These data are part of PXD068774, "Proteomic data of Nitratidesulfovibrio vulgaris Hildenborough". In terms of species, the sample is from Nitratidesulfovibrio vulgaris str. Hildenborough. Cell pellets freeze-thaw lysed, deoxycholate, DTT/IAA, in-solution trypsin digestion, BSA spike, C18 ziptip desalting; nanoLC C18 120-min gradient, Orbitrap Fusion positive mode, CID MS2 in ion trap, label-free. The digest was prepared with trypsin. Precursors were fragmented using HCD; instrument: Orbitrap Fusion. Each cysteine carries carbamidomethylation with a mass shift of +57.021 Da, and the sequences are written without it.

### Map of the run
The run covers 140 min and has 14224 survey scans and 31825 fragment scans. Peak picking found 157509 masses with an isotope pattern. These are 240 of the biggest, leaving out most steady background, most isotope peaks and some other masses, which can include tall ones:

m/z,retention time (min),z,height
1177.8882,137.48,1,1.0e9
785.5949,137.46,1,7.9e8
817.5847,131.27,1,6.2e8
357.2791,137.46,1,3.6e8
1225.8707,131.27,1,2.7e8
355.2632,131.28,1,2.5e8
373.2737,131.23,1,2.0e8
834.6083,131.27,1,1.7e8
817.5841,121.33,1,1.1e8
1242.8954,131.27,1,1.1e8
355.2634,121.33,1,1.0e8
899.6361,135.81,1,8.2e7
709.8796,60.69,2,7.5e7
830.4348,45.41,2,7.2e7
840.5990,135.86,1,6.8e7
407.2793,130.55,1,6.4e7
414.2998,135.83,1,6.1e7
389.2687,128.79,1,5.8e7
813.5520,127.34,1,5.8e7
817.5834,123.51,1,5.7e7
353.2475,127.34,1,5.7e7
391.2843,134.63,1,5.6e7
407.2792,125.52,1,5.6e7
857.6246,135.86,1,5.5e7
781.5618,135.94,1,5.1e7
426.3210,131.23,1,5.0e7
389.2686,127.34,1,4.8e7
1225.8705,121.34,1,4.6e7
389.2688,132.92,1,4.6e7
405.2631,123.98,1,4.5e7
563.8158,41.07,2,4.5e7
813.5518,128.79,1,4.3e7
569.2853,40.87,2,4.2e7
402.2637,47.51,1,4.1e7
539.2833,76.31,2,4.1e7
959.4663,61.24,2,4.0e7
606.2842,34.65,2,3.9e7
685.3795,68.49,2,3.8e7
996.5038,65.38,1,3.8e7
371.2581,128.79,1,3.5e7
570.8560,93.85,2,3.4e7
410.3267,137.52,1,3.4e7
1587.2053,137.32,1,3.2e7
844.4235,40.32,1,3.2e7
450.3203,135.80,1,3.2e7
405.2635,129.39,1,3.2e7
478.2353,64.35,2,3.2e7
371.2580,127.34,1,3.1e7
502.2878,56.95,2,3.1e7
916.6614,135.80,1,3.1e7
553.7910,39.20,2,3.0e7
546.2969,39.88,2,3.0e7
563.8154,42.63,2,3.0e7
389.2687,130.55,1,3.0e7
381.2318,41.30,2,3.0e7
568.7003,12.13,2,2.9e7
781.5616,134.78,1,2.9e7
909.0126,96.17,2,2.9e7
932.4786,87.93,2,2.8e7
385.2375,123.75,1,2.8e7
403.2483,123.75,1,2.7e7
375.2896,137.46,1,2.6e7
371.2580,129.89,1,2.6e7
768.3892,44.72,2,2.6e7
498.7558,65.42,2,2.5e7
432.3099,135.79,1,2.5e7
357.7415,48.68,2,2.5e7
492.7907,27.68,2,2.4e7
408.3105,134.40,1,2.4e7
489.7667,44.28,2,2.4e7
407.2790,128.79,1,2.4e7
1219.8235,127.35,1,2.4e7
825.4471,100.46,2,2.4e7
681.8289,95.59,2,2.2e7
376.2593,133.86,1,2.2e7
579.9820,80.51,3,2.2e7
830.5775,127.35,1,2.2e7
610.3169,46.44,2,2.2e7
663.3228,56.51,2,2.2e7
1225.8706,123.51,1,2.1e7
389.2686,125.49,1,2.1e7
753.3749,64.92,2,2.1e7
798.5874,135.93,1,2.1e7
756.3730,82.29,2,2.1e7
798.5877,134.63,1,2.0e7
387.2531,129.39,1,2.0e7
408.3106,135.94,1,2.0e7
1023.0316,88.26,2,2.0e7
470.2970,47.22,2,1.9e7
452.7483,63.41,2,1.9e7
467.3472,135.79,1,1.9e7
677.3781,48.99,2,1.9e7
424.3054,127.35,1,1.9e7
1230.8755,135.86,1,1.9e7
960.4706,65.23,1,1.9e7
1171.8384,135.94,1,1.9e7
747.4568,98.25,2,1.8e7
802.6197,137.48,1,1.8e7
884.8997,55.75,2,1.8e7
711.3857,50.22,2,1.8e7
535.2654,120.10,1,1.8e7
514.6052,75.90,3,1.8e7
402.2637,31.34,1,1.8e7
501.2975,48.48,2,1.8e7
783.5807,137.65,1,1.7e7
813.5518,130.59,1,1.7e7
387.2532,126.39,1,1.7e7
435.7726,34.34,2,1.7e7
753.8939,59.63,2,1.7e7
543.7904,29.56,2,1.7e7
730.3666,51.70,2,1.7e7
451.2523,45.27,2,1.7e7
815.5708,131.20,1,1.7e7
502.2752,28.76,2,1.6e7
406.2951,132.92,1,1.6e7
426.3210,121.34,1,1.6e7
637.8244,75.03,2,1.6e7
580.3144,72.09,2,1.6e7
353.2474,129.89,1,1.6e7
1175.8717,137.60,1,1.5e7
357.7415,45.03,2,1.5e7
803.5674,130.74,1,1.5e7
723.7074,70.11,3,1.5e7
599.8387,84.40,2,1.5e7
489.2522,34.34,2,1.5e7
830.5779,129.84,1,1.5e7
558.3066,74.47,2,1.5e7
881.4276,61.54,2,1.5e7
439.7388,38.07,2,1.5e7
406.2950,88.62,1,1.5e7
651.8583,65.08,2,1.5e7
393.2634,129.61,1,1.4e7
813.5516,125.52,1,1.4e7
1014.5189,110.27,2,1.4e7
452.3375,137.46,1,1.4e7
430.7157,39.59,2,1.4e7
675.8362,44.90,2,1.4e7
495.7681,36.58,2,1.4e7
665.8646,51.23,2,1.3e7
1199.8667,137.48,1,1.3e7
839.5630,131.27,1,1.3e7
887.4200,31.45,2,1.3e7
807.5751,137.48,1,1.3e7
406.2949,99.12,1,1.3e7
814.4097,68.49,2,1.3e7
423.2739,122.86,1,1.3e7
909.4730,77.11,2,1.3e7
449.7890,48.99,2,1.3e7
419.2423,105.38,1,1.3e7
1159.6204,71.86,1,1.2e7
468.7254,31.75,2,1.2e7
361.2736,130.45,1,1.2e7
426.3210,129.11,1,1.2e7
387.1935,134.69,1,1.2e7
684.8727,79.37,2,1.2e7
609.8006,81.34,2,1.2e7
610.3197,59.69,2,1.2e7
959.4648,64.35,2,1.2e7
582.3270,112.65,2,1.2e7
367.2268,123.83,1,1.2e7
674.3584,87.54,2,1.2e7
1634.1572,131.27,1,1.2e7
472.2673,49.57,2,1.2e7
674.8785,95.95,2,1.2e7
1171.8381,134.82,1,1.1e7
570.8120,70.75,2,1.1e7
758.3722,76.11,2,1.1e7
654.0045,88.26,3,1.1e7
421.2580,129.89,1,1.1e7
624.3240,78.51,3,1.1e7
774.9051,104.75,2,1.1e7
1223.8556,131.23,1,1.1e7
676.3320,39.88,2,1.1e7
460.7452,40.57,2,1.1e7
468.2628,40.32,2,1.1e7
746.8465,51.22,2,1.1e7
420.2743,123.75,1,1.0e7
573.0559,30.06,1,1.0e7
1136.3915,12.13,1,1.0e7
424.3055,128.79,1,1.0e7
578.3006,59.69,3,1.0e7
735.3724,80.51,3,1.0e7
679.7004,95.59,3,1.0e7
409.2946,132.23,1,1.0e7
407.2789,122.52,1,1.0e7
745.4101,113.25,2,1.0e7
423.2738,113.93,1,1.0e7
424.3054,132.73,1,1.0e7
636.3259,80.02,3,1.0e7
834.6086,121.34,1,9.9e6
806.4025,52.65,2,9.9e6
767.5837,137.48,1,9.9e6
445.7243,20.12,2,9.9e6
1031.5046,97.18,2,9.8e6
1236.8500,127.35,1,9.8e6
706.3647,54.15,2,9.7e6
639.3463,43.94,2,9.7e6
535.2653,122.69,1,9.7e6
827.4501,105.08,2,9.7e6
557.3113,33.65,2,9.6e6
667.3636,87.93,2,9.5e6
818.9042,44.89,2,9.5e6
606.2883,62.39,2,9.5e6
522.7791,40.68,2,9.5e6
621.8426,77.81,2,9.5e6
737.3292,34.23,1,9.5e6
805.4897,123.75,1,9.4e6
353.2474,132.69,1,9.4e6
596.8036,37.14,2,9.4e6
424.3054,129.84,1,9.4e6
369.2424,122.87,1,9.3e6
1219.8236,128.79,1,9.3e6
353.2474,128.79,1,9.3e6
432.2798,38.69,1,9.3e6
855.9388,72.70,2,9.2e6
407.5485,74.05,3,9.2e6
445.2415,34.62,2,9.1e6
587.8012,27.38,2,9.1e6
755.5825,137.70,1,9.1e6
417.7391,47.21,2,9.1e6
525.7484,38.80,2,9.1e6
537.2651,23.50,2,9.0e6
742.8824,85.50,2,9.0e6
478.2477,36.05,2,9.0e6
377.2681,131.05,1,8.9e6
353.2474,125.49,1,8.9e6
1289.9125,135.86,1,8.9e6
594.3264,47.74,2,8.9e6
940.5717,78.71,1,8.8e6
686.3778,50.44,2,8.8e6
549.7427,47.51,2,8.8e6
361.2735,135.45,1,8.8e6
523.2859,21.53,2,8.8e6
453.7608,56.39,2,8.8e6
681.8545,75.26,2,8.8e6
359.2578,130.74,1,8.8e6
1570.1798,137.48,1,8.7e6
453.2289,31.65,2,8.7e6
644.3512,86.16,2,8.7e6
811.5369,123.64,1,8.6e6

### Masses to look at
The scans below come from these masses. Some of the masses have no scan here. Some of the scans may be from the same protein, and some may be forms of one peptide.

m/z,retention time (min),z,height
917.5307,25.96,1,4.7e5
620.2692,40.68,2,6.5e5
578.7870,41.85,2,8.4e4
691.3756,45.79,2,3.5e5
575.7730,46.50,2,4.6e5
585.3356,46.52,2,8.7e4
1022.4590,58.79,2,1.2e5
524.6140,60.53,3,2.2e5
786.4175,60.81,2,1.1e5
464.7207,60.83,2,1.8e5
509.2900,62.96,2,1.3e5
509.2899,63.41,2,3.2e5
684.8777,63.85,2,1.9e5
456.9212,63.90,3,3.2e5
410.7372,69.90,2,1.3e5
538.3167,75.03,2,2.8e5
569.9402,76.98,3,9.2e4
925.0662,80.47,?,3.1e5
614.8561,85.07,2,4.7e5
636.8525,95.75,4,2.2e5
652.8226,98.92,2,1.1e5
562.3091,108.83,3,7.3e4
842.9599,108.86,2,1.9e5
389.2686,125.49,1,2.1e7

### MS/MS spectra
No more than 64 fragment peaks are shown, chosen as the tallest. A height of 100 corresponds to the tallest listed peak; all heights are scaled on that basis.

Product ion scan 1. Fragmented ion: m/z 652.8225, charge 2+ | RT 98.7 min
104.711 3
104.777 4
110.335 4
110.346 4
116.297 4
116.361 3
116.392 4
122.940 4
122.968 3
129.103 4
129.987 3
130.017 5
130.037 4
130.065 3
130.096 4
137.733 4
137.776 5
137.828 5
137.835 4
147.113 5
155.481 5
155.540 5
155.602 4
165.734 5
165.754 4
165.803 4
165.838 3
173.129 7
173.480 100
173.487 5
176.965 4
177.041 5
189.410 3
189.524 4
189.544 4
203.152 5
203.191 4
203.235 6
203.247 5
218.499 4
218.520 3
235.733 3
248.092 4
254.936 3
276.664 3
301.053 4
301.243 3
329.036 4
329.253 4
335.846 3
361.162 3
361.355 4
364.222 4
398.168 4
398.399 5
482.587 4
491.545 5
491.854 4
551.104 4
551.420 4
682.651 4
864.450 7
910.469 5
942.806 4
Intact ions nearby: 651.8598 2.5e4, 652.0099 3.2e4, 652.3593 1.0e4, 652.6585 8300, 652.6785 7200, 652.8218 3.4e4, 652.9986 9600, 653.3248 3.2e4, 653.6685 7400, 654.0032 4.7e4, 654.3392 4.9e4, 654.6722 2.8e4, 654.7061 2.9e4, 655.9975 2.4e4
Peak assignments: no assignments
Ranked matches: no peptide assigned

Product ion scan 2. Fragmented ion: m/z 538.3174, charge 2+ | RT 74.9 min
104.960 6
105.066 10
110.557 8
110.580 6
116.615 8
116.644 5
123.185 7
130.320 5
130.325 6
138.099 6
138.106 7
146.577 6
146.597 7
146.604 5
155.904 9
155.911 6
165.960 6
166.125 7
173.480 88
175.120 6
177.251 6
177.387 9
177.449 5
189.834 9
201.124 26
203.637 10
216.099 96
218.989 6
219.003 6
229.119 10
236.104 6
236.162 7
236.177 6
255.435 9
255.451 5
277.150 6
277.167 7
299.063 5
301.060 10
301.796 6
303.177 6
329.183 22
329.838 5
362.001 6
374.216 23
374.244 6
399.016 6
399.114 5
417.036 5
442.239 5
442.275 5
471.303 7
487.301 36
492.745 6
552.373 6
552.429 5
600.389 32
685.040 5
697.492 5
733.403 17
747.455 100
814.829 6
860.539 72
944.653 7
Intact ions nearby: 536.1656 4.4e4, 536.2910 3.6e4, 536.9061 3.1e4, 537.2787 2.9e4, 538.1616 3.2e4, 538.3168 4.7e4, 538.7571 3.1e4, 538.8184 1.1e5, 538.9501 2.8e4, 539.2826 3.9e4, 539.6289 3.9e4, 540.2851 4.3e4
Peak assignments:
175.120	y_1
216.099	b_2
303.177	y_3
329.183	b_3
374.216	y_4
374.244	int. IFL
487.301	y_5
600.389	y_6
747.455	y_7
860.539	y_8
Ranked matches:
1. SQIFLLAAGR	99%
Protein: Trigger factor (tig, Q72CE9)

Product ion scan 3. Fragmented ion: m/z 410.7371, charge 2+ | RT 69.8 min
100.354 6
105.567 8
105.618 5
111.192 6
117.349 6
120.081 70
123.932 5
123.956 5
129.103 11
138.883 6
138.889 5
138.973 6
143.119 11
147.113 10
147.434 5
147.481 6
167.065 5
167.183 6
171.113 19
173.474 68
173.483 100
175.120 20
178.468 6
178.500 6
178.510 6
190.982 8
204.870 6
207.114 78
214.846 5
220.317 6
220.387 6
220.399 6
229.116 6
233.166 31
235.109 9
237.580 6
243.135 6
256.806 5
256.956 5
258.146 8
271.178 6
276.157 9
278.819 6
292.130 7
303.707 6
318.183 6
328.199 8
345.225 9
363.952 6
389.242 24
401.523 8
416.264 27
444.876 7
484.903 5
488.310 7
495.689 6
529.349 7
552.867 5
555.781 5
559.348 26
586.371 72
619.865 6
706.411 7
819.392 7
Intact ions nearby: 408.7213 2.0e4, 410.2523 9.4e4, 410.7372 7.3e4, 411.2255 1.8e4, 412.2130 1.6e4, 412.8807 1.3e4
Peak assignments:
120.081	immonium F
175.120	y_1
207.114	a_2
235.109	b_2
271.178	y_2-NH3
292.130	b_3
318.183	int. FGL
328.199	y_3-NH3
345.225	y_3
416.264	y_4
529.349	y_5
586.371	y_6
Ranked matches:
1. SFGLAGLR	99%
Protein: Histidinol-phosphate aminotransferase (hisC, Q72DA0)
Looks chimeric with: LFAVLEK [z=2] - y_1 147.113, y_2 276.157, y_3 389.242, y_4 488.310, y_5 559.348, y_6 706.411

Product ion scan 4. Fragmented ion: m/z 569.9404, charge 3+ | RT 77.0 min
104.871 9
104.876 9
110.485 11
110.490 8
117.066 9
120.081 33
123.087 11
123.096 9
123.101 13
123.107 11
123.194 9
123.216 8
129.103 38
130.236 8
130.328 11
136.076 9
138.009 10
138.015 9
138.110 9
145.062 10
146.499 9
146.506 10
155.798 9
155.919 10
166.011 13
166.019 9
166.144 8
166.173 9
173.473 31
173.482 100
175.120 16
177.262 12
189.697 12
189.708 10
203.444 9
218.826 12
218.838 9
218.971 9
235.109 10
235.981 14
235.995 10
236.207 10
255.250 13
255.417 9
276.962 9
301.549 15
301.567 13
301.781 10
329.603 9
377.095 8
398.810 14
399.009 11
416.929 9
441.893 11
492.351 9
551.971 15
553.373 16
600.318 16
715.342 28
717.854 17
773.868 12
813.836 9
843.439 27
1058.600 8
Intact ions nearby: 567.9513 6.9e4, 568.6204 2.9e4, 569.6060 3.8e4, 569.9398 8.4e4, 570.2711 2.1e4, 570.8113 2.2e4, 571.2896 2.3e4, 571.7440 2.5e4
Peak assignments:
117.066	a_2
120.081	immonium F
136.076	immonium Y
145.062	b_2
175.120	y_1
600.318	y_4
715.342	y_5
717.854	y_11++
843.439	y_6
Ranked matches:
1. SGQDFDTLKDYYVR via the M+1 peak	90%
Protein: Trigger factor (tig, Q72CE9)

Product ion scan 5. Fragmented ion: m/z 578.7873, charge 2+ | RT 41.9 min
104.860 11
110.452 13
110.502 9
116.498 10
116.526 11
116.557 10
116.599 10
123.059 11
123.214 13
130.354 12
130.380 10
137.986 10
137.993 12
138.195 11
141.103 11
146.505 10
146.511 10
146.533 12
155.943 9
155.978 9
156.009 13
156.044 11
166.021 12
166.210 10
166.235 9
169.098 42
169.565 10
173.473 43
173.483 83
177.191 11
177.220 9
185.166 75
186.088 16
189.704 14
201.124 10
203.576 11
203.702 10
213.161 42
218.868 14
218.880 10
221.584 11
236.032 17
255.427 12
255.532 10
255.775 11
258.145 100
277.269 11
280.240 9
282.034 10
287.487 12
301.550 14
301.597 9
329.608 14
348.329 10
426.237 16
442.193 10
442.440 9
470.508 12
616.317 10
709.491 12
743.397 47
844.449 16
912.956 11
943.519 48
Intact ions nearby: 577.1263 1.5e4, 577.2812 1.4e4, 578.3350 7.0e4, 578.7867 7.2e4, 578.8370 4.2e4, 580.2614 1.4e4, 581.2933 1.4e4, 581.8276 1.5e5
Peak assignments:
186.088	b_2
258.145	y_3
426.237	y_5
616.317	b_6
Ranked matches:
1. ANVTMVDPAPAA	90%
Protein: Trigger factor (tig, Q72CE9)

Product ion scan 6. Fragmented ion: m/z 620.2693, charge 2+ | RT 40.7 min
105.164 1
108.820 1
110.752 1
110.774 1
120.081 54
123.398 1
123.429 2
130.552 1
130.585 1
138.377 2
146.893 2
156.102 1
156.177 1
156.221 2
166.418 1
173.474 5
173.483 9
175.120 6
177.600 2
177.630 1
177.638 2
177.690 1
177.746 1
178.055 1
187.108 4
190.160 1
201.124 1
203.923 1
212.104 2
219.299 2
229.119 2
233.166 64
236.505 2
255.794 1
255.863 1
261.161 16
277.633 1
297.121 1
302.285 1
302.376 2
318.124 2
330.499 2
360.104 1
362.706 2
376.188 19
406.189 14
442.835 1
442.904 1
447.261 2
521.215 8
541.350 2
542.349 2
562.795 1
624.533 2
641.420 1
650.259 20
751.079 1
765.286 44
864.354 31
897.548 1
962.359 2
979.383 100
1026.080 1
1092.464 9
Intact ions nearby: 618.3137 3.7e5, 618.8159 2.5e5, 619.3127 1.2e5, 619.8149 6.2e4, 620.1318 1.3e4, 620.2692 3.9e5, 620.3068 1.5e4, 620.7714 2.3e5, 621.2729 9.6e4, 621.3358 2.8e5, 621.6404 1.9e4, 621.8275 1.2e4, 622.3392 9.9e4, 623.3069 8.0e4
Peak assignments:
120.081	immonium F
175.120	y_1
201.124	int. LD-CO
229.119	int. LD
233.166	a_2
261.161	b_2
318.124	y_2-NH3
360.104	int. DED
376.188	b_3
406.189	y_3
521.215	y_4
650.259	y_5
765.286	y_6
864.354	y_7
962.359	y_8-NH3
979.383	y_8
1092.464	y_9
Ranked matches:
1. FLDVDEDACR	99%
Protein: PilZ domain-containing protein (DVU_0240, Q72FH3)

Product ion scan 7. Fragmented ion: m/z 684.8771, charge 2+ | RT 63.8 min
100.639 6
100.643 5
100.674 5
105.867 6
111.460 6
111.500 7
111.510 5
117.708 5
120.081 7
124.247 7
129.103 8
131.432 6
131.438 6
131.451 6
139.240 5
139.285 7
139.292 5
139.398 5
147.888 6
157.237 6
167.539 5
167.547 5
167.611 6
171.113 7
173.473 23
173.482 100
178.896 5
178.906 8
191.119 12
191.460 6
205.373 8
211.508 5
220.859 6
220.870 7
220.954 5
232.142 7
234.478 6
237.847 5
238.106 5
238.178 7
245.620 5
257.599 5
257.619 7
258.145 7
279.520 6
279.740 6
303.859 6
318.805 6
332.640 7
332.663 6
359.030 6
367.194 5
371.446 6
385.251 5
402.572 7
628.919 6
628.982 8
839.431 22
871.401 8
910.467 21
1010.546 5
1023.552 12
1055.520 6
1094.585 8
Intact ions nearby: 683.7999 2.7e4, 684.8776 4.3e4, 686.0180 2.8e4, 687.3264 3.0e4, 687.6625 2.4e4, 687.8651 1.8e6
Peak assignments:
129.103	y_1-H2O
258.145	y_2-NH3
839.431	b_7
910.467	b_8
1023.552	b_9
1094.585	b_10
Ranked matches:
1. RLPEIDDALAQK	90%
Protein: Trigger factor (tig, Q72CE9)

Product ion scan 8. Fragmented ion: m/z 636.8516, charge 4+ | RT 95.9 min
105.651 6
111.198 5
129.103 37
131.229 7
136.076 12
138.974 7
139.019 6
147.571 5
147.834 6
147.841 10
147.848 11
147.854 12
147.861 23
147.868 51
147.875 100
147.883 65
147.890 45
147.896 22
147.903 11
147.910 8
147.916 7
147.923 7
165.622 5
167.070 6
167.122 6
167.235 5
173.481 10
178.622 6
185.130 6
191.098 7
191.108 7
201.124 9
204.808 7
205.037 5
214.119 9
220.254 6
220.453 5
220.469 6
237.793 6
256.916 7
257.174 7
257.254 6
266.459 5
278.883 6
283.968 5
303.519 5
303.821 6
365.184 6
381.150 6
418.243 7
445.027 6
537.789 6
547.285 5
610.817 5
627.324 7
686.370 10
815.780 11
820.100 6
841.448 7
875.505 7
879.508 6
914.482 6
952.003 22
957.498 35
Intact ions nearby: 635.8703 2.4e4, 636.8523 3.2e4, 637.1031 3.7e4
Peak assignments:
136.076	immonium Y
214.119	b_2
418.243	y_4
547.285	y_5
686.370	y_13++
952.003	y_18++
957.498	y_9
Ranked matches:
1. VNVSIKPSALYSQAKPVDVEGSVR via the M+1 peak	55%
Protein: L-glutamate gamma-semialdehyde dehydrogenase (putA, Q725V6), if the peptide is right

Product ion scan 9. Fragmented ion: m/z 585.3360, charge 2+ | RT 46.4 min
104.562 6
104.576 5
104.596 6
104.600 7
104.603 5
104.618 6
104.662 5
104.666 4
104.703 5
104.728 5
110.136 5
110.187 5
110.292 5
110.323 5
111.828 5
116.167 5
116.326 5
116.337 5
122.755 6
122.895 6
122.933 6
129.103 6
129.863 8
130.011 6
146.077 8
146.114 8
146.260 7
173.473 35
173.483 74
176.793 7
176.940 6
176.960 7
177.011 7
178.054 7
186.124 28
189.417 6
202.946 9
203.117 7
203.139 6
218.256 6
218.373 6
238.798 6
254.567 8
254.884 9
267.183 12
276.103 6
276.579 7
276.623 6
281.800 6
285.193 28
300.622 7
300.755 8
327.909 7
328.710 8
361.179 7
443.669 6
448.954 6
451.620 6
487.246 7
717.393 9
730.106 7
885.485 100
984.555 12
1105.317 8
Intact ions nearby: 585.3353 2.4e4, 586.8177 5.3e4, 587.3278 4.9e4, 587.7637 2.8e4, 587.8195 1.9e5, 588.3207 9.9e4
Peak assignments:
186.124	b_2
267.183	b_3-H2O
285.193	b_3
717.393	y_6
885.485	y_8
984.555	y_9
Ranked matches:
1. GKVPASIVENR	90%
Protein: Trigger factor (tig, Q72CE9)

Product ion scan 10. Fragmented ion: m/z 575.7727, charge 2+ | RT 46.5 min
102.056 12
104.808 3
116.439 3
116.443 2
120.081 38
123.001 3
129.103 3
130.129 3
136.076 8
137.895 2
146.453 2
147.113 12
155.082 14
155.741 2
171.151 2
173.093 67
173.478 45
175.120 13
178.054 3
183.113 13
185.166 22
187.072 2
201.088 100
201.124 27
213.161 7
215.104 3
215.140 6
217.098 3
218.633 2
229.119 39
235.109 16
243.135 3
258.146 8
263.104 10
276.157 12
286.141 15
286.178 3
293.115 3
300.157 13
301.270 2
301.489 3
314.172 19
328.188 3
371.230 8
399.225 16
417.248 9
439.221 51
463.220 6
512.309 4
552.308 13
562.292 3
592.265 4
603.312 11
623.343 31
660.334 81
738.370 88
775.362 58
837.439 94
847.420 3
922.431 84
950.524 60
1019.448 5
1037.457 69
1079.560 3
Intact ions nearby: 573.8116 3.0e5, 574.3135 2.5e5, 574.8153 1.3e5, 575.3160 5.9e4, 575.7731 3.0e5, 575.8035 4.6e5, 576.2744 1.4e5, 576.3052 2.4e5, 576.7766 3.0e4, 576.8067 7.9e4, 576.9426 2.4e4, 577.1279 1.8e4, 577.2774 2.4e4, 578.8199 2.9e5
Peak assignments:
102.056	immonium E
120.081	immonium F
175.120	y_1
201.124	a_2
229.119	b_2
300.157	int. GEL
417.248	y_3
603.312	y_5
660.334	y_6
775.362	y_7
922.431	y_8
1019.448	y_9-H2O
1037.457	y_9
Ranked matches:
1. IDFDGGELER	99%
Protein: Trigger factor (tig, Q72CE9)
Looks chimeric with: AEIVDAIYEK [z=2] - y_1 147.113, b_2 201.088, y_2 276.157, b_3 314.172, y_3 439.221, y_4 552.308, y_5 623.343, y_6 738.370, y_7 837.439, y_8 950.524, y_9 1079.560

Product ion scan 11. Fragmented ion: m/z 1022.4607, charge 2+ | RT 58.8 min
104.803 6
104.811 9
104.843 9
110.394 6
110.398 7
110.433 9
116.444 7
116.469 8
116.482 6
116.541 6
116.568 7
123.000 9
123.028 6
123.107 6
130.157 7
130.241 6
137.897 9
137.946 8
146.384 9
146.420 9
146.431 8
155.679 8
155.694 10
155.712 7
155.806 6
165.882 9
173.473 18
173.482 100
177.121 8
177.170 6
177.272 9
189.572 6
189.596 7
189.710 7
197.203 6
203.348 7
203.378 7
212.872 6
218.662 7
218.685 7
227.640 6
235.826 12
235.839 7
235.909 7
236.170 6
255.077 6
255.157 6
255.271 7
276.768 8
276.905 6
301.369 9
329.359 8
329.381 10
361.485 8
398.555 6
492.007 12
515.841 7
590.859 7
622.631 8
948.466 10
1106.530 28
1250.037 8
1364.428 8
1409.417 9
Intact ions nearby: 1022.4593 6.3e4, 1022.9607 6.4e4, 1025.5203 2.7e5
Peak assignments:
948.466	y_9
1106.530	y_11
Ranked matches:
1. FETTCADISAGGLCVEASR	60%
Protein: PilZ domain-containing protein (DVU_0240, Q72FH3), if the peptide is right

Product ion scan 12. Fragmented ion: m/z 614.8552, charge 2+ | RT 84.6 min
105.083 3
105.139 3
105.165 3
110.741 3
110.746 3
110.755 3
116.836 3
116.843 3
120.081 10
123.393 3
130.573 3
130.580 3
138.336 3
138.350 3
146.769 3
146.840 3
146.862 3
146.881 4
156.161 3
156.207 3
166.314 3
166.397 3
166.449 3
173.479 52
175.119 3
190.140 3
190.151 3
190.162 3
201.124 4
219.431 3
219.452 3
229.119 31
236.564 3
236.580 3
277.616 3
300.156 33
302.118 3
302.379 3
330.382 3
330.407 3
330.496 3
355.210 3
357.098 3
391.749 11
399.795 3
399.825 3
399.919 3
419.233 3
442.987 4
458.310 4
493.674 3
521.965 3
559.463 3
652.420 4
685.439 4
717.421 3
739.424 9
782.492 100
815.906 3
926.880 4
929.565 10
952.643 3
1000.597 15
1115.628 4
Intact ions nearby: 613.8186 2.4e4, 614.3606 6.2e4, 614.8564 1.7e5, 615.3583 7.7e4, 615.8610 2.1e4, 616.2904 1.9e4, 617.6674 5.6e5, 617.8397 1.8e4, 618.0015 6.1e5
Peak assignments:
120.081	immonium F
175.119	y_1
201.124	a_2
229.119	b_2
300.156	b_3
391.749	y_7++
458.310	y_4
685.439	y_6
782.492	y_7
929.565	y_8
1000.597	y_9
1115.628	y_10
Ranked matches:
1. LDAFPNIAVLR	99%
Protein: Histidinol-phosphate aminotransferase (hisC, Q72DA0)

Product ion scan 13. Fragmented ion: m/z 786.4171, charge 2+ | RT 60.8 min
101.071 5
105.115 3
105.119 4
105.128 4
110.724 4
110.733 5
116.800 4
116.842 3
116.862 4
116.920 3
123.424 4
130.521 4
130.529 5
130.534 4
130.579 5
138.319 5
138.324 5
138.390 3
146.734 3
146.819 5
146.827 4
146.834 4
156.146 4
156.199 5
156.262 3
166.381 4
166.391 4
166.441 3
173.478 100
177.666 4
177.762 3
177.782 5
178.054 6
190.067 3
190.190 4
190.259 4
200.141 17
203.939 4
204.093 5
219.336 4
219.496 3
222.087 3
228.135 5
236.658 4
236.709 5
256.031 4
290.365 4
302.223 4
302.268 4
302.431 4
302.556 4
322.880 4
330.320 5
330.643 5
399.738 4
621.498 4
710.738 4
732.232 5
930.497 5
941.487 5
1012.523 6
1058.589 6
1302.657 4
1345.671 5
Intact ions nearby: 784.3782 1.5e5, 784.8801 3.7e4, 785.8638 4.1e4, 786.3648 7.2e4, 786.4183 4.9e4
Peak assignments:
930.497	y_8
1058.589	y_9
1302.657	y_11
Ranked matches:
1. AVVDEKEVDEVIAR	60%
Protein: Trigger factor (tig, Q72CE9), if the peptide is right

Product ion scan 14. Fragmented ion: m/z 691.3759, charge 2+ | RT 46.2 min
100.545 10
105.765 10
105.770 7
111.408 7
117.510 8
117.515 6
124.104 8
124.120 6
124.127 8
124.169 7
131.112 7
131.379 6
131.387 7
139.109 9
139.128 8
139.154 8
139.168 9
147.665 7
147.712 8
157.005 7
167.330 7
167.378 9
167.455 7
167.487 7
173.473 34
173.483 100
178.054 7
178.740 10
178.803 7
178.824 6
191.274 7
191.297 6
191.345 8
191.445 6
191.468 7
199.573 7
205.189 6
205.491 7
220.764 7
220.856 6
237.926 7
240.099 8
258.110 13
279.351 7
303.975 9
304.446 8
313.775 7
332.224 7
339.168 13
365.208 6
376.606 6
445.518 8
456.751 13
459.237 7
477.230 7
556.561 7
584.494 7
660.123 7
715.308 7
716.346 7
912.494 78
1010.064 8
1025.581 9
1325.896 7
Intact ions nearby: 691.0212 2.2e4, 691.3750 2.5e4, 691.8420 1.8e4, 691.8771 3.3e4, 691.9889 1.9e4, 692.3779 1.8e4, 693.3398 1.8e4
Peak assignments:
240.099	b_2-H2O
258.110	b_2
339.168	b_3-H2O
456.751	y_8++
912.494	y_8
1025.581	y_9
Ranked matches:
1. EQVLPEAQQIAR	90%
Protein: Trigger factor (tig, Q72CE9)

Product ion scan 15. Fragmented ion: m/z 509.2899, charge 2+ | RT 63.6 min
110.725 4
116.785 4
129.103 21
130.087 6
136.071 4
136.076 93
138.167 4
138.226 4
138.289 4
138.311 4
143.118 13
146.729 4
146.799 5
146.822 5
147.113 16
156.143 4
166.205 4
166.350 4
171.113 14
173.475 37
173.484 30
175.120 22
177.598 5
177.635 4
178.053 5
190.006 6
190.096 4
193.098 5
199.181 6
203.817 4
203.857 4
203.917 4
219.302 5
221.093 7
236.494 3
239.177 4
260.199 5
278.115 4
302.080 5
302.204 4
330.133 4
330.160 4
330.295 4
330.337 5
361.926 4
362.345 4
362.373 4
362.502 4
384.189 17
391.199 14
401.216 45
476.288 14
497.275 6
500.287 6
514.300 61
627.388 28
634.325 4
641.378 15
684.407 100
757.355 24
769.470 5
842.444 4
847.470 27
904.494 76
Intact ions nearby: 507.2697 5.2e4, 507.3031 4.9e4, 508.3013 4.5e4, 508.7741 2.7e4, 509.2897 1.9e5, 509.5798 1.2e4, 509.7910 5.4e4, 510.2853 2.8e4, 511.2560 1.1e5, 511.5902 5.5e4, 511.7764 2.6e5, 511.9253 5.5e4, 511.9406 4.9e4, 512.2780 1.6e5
Peak assignments:
136.076	immonium Y
143.118	a_2
171.113	b_2
175.120	y_1
193.098	int. GY-CO
221.093	int. GY
278.115	int. GYG
384.189	y_3-NH3
391.199	b_4
401.216	y_3
497.275	y_4-NH3
500.287	parent-H2O++
514.300	y_4
627.388	y_5
684.407	y_6
847.470	y_7
904.494	y_8
Ranked matches:
1. LGYGILPER	99%
Protein: Histidinol-phosphate aminotransferase (hisC, Q72DA0)

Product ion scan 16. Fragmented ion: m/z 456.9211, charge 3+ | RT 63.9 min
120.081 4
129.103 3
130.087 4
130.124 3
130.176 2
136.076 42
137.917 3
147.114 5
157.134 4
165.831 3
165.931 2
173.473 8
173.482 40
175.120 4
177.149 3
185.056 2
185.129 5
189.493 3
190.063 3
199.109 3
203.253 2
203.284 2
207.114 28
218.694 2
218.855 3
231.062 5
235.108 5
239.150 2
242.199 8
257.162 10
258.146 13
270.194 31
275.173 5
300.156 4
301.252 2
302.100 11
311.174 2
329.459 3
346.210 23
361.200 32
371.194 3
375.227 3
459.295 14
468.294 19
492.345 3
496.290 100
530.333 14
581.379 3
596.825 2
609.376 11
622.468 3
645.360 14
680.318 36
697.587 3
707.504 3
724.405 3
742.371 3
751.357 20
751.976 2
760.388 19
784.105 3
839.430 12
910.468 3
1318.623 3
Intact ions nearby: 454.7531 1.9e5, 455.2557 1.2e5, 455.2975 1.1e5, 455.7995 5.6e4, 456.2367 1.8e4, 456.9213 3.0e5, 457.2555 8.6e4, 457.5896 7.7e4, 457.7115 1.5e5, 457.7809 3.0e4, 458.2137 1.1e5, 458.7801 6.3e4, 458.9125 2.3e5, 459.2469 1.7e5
Peak assignments:
129.103	y_1-H2O
130.087	y_1-NH3
147.114	y_1
157.134	int. AL-CO
175.120	b_3-H2O++
185.129	int. AL
231.062	int. DD
242.199	a_2
257.162	y_2-H2O
258.146	y_2-NH3
270.194	b_2
275.173	y_2
300.156	int. DAL
302.100	int. DDA
346.210	y_3
371.194	int. DALA
459.295	y_4
468.294	a_4
496.290	b_4
530.333	y_5
581.379	a_5
609.376	b_5
645.360	y_6
724.405	b_6
742.371	y_7-H2O
760.388	y_7
839.430	b_7
910.468	b_8
Ranked matches:
1. RLPEIDDALAQK	99%
Protein: Trigger factor (tig, Q72CE9)

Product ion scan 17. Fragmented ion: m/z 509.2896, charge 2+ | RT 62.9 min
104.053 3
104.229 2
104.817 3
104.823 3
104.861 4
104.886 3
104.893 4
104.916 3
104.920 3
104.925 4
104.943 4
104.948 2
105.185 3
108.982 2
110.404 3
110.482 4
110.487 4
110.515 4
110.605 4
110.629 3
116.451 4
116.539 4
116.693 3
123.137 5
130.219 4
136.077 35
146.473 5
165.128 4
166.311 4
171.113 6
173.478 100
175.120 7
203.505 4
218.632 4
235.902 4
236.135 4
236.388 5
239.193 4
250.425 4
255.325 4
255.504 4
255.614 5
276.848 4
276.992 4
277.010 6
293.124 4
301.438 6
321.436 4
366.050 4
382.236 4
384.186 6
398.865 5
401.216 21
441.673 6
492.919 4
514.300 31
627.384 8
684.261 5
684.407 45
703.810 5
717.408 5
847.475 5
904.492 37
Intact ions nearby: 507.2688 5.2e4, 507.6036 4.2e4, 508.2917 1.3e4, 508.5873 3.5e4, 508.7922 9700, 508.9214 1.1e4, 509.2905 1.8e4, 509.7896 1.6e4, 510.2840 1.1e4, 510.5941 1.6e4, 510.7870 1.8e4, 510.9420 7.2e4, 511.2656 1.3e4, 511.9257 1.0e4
Same precursor as scan 15. Shared peaks include that scan's b_2, y_1, y_3, y_4, y_5, y_6, y_7 and y_8.
Peak assignments:
136.077	immonium Y
171.113	b_2
175.120	y_1
384.186	y_3-NH3
401.216	y_3
514.300	y_4
627.384	y_5
684.407	y_6
847.475	y_7
904.492	y_8
Ranked matches:
1. LGYGILPER	99%
Protein: Histidinol-phosphate aminotransferase (hisC, Q72DA0)

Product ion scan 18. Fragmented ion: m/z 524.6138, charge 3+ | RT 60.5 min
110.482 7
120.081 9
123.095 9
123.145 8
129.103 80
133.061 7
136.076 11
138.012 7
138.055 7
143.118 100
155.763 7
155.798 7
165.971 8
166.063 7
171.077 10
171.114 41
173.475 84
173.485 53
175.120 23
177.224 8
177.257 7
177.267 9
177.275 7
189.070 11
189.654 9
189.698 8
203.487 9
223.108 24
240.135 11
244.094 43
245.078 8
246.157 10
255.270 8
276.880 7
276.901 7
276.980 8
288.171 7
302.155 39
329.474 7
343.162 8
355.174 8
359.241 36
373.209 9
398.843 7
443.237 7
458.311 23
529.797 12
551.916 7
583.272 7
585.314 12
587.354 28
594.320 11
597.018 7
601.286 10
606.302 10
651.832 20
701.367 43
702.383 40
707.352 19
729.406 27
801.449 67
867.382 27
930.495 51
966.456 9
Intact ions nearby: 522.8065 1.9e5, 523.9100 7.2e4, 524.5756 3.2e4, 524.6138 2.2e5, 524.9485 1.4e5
Peak assignments:
143.118	a_2
171.114	b_2
175.120	y_1
245.078	int. DE
246.157	y_2
359.241	y_3
458.311	y_4
529.797	y_9++
585.314	y_10-H2O++
587.354	y_5
594.320	y_10++
651.832	y_11++
701.367	y_12++
702.383	y_6
801.449	y_7
930.495	y_8
Ranked matches:
1. AVVDEKEVDEVIAR	99%
Protein: Trigger factor (tig, Q72CE9)

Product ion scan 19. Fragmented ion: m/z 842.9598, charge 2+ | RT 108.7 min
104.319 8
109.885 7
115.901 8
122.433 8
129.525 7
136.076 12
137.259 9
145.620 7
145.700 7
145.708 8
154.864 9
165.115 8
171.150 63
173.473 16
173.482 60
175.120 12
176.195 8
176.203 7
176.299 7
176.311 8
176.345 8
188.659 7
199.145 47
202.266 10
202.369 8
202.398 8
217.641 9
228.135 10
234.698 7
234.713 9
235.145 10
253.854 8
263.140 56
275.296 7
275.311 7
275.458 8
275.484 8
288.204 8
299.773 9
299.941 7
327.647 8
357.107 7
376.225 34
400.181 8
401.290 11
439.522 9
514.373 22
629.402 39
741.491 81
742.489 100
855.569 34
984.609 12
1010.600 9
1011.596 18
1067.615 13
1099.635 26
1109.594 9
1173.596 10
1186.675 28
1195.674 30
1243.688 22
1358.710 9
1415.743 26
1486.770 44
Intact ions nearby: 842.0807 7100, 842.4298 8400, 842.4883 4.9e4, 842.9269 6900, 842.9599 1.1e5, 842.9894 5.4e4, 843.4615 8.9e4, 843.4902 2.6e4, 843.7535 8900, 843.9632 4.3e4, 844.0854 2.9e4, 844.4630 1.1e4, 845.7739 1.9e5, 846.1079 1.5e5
Peak assignments:
171.150	a_2
175.120	y_1
199.145	b_2
228.135	int. VAG
288.204	y_2
401.290	y_3
514.373	y_4
629.402	y_5
742.489	y_6
855.569	y_7
984.609	y_8
1099.635	y_9
1186.675	y_10
1243.688	y_11
1358.710	y_12
1415.743	y_13
1486.770	y_14
Ranked matches:
1. VVAGN[Deamidated]GSDEIIDLLIR	99%
Protein: Histidinol-phosphate aminotransferase (hisC, Q72DA0)

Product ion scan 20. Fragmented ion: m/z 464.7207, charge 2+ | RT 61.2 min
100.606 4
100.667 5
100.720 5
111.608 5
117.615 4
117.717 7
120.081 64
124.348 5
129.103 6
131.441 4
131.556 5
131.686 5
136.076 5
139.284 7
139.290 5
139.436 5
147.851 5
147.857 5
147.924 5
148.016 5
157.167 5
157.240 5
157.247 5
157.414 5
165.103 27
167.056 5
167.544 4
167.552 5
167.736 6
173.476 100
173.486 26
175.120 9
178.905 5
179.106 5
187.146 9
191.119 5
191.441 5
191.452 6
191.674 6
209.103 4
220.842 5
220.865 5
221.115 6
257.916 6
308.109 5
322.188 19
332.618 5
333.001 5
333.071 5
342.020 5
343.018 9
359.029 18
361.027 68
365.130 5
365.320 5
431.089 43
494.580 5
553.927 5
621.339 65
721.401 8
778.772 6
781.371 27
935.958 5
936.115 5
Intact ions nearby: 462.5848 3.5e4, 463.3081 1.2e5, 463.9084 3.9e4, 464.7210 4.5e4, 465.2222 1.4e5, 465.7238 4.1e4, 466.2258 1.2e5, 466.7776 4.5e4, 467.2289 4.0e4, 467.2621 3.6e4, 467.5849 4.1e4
Peak assignments:
120.081	immonium F
175.120	y_1
308.109	b_2
322.188	y_2
365.130	b_3
621.339	y_5
781.371	y_6
Ranked matches:
1. FCGLEFR	95%
Protein: Histidinol-phosphate aminotransferase (hisC, Q72DA0)

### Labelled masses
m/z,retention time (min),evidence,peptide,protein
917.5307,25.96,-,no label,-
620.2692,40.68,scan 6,FLDVDEDACR,PilZ domain-containing protein (Q72FH3)
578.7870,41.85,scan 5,ANVTMVDPAPAA,tig
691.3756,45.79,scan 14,EQVLPEAQQIAR,tig
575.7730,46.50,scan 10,IDFDGGELER,tig
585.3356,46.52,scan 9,GKVPASIVENR,tig
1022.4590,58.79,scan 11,FETTCADISAGGLCVEASR (uncertain),"PilZ domain-containing protein (Q72FH3), if the peptide is right"
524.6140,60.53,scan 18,AVVDEKEVDEVIAR,tig
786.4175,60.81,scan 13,AVVDEKEVDEVIAR (uncertain),"tig, if the peptide is right"
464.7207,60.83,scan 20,FCGLEFR,hisC
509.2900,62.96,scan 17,LGYGILPER,hisC
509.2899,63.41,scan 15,LGYGILPER,hisC
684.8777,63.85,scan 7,RLPEIDDALAQK,tig
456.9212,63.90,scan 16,RLPEIDDALAQK,tig
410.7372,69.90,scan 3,SFGLAGLR,hisC
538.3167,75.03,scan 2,SQIFLLAAGR,tig
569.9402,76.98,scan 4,SGQDFDTLKDYYVR via the M+1 peak,tig
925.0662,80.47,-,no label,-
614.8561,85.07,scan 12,LDAFPNIAVLR,hisC
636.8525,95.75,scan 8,VNVSIKPSALYSQAKPVDVEGSVR via the M+1 peak (uncertain),"putA, if the peptide is right"
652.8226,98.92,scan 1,no label,-
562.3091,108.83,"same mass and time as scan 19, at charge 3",VVAGN[Deamidated]GSDEIIDLLIR,hisC
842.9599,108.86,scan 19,VVAGN[Deamidated]GSDEIIDLLIR,hisC
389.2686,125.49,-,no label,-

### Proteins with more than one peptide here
- Scans 2, 4, 5, 7, 9, 10, 14, 16 and 18: 8 peptides of Trigger factor (tig, Q72CE9). These scans cover residues 47-57, 90-99, 130-143, 246-257, 342-363, 385-398 and 422-433 of its 433 residues. Scan 13 may belong here too.
- Scans 3, 12, 15, 17, 19 and 20: 5 peptides of Histidinol-phosphate aminotransferase (hisC, Q72DA0). These scans cover residues 93-108, 134-140, 219-229 and 234-250 of its 373 residues.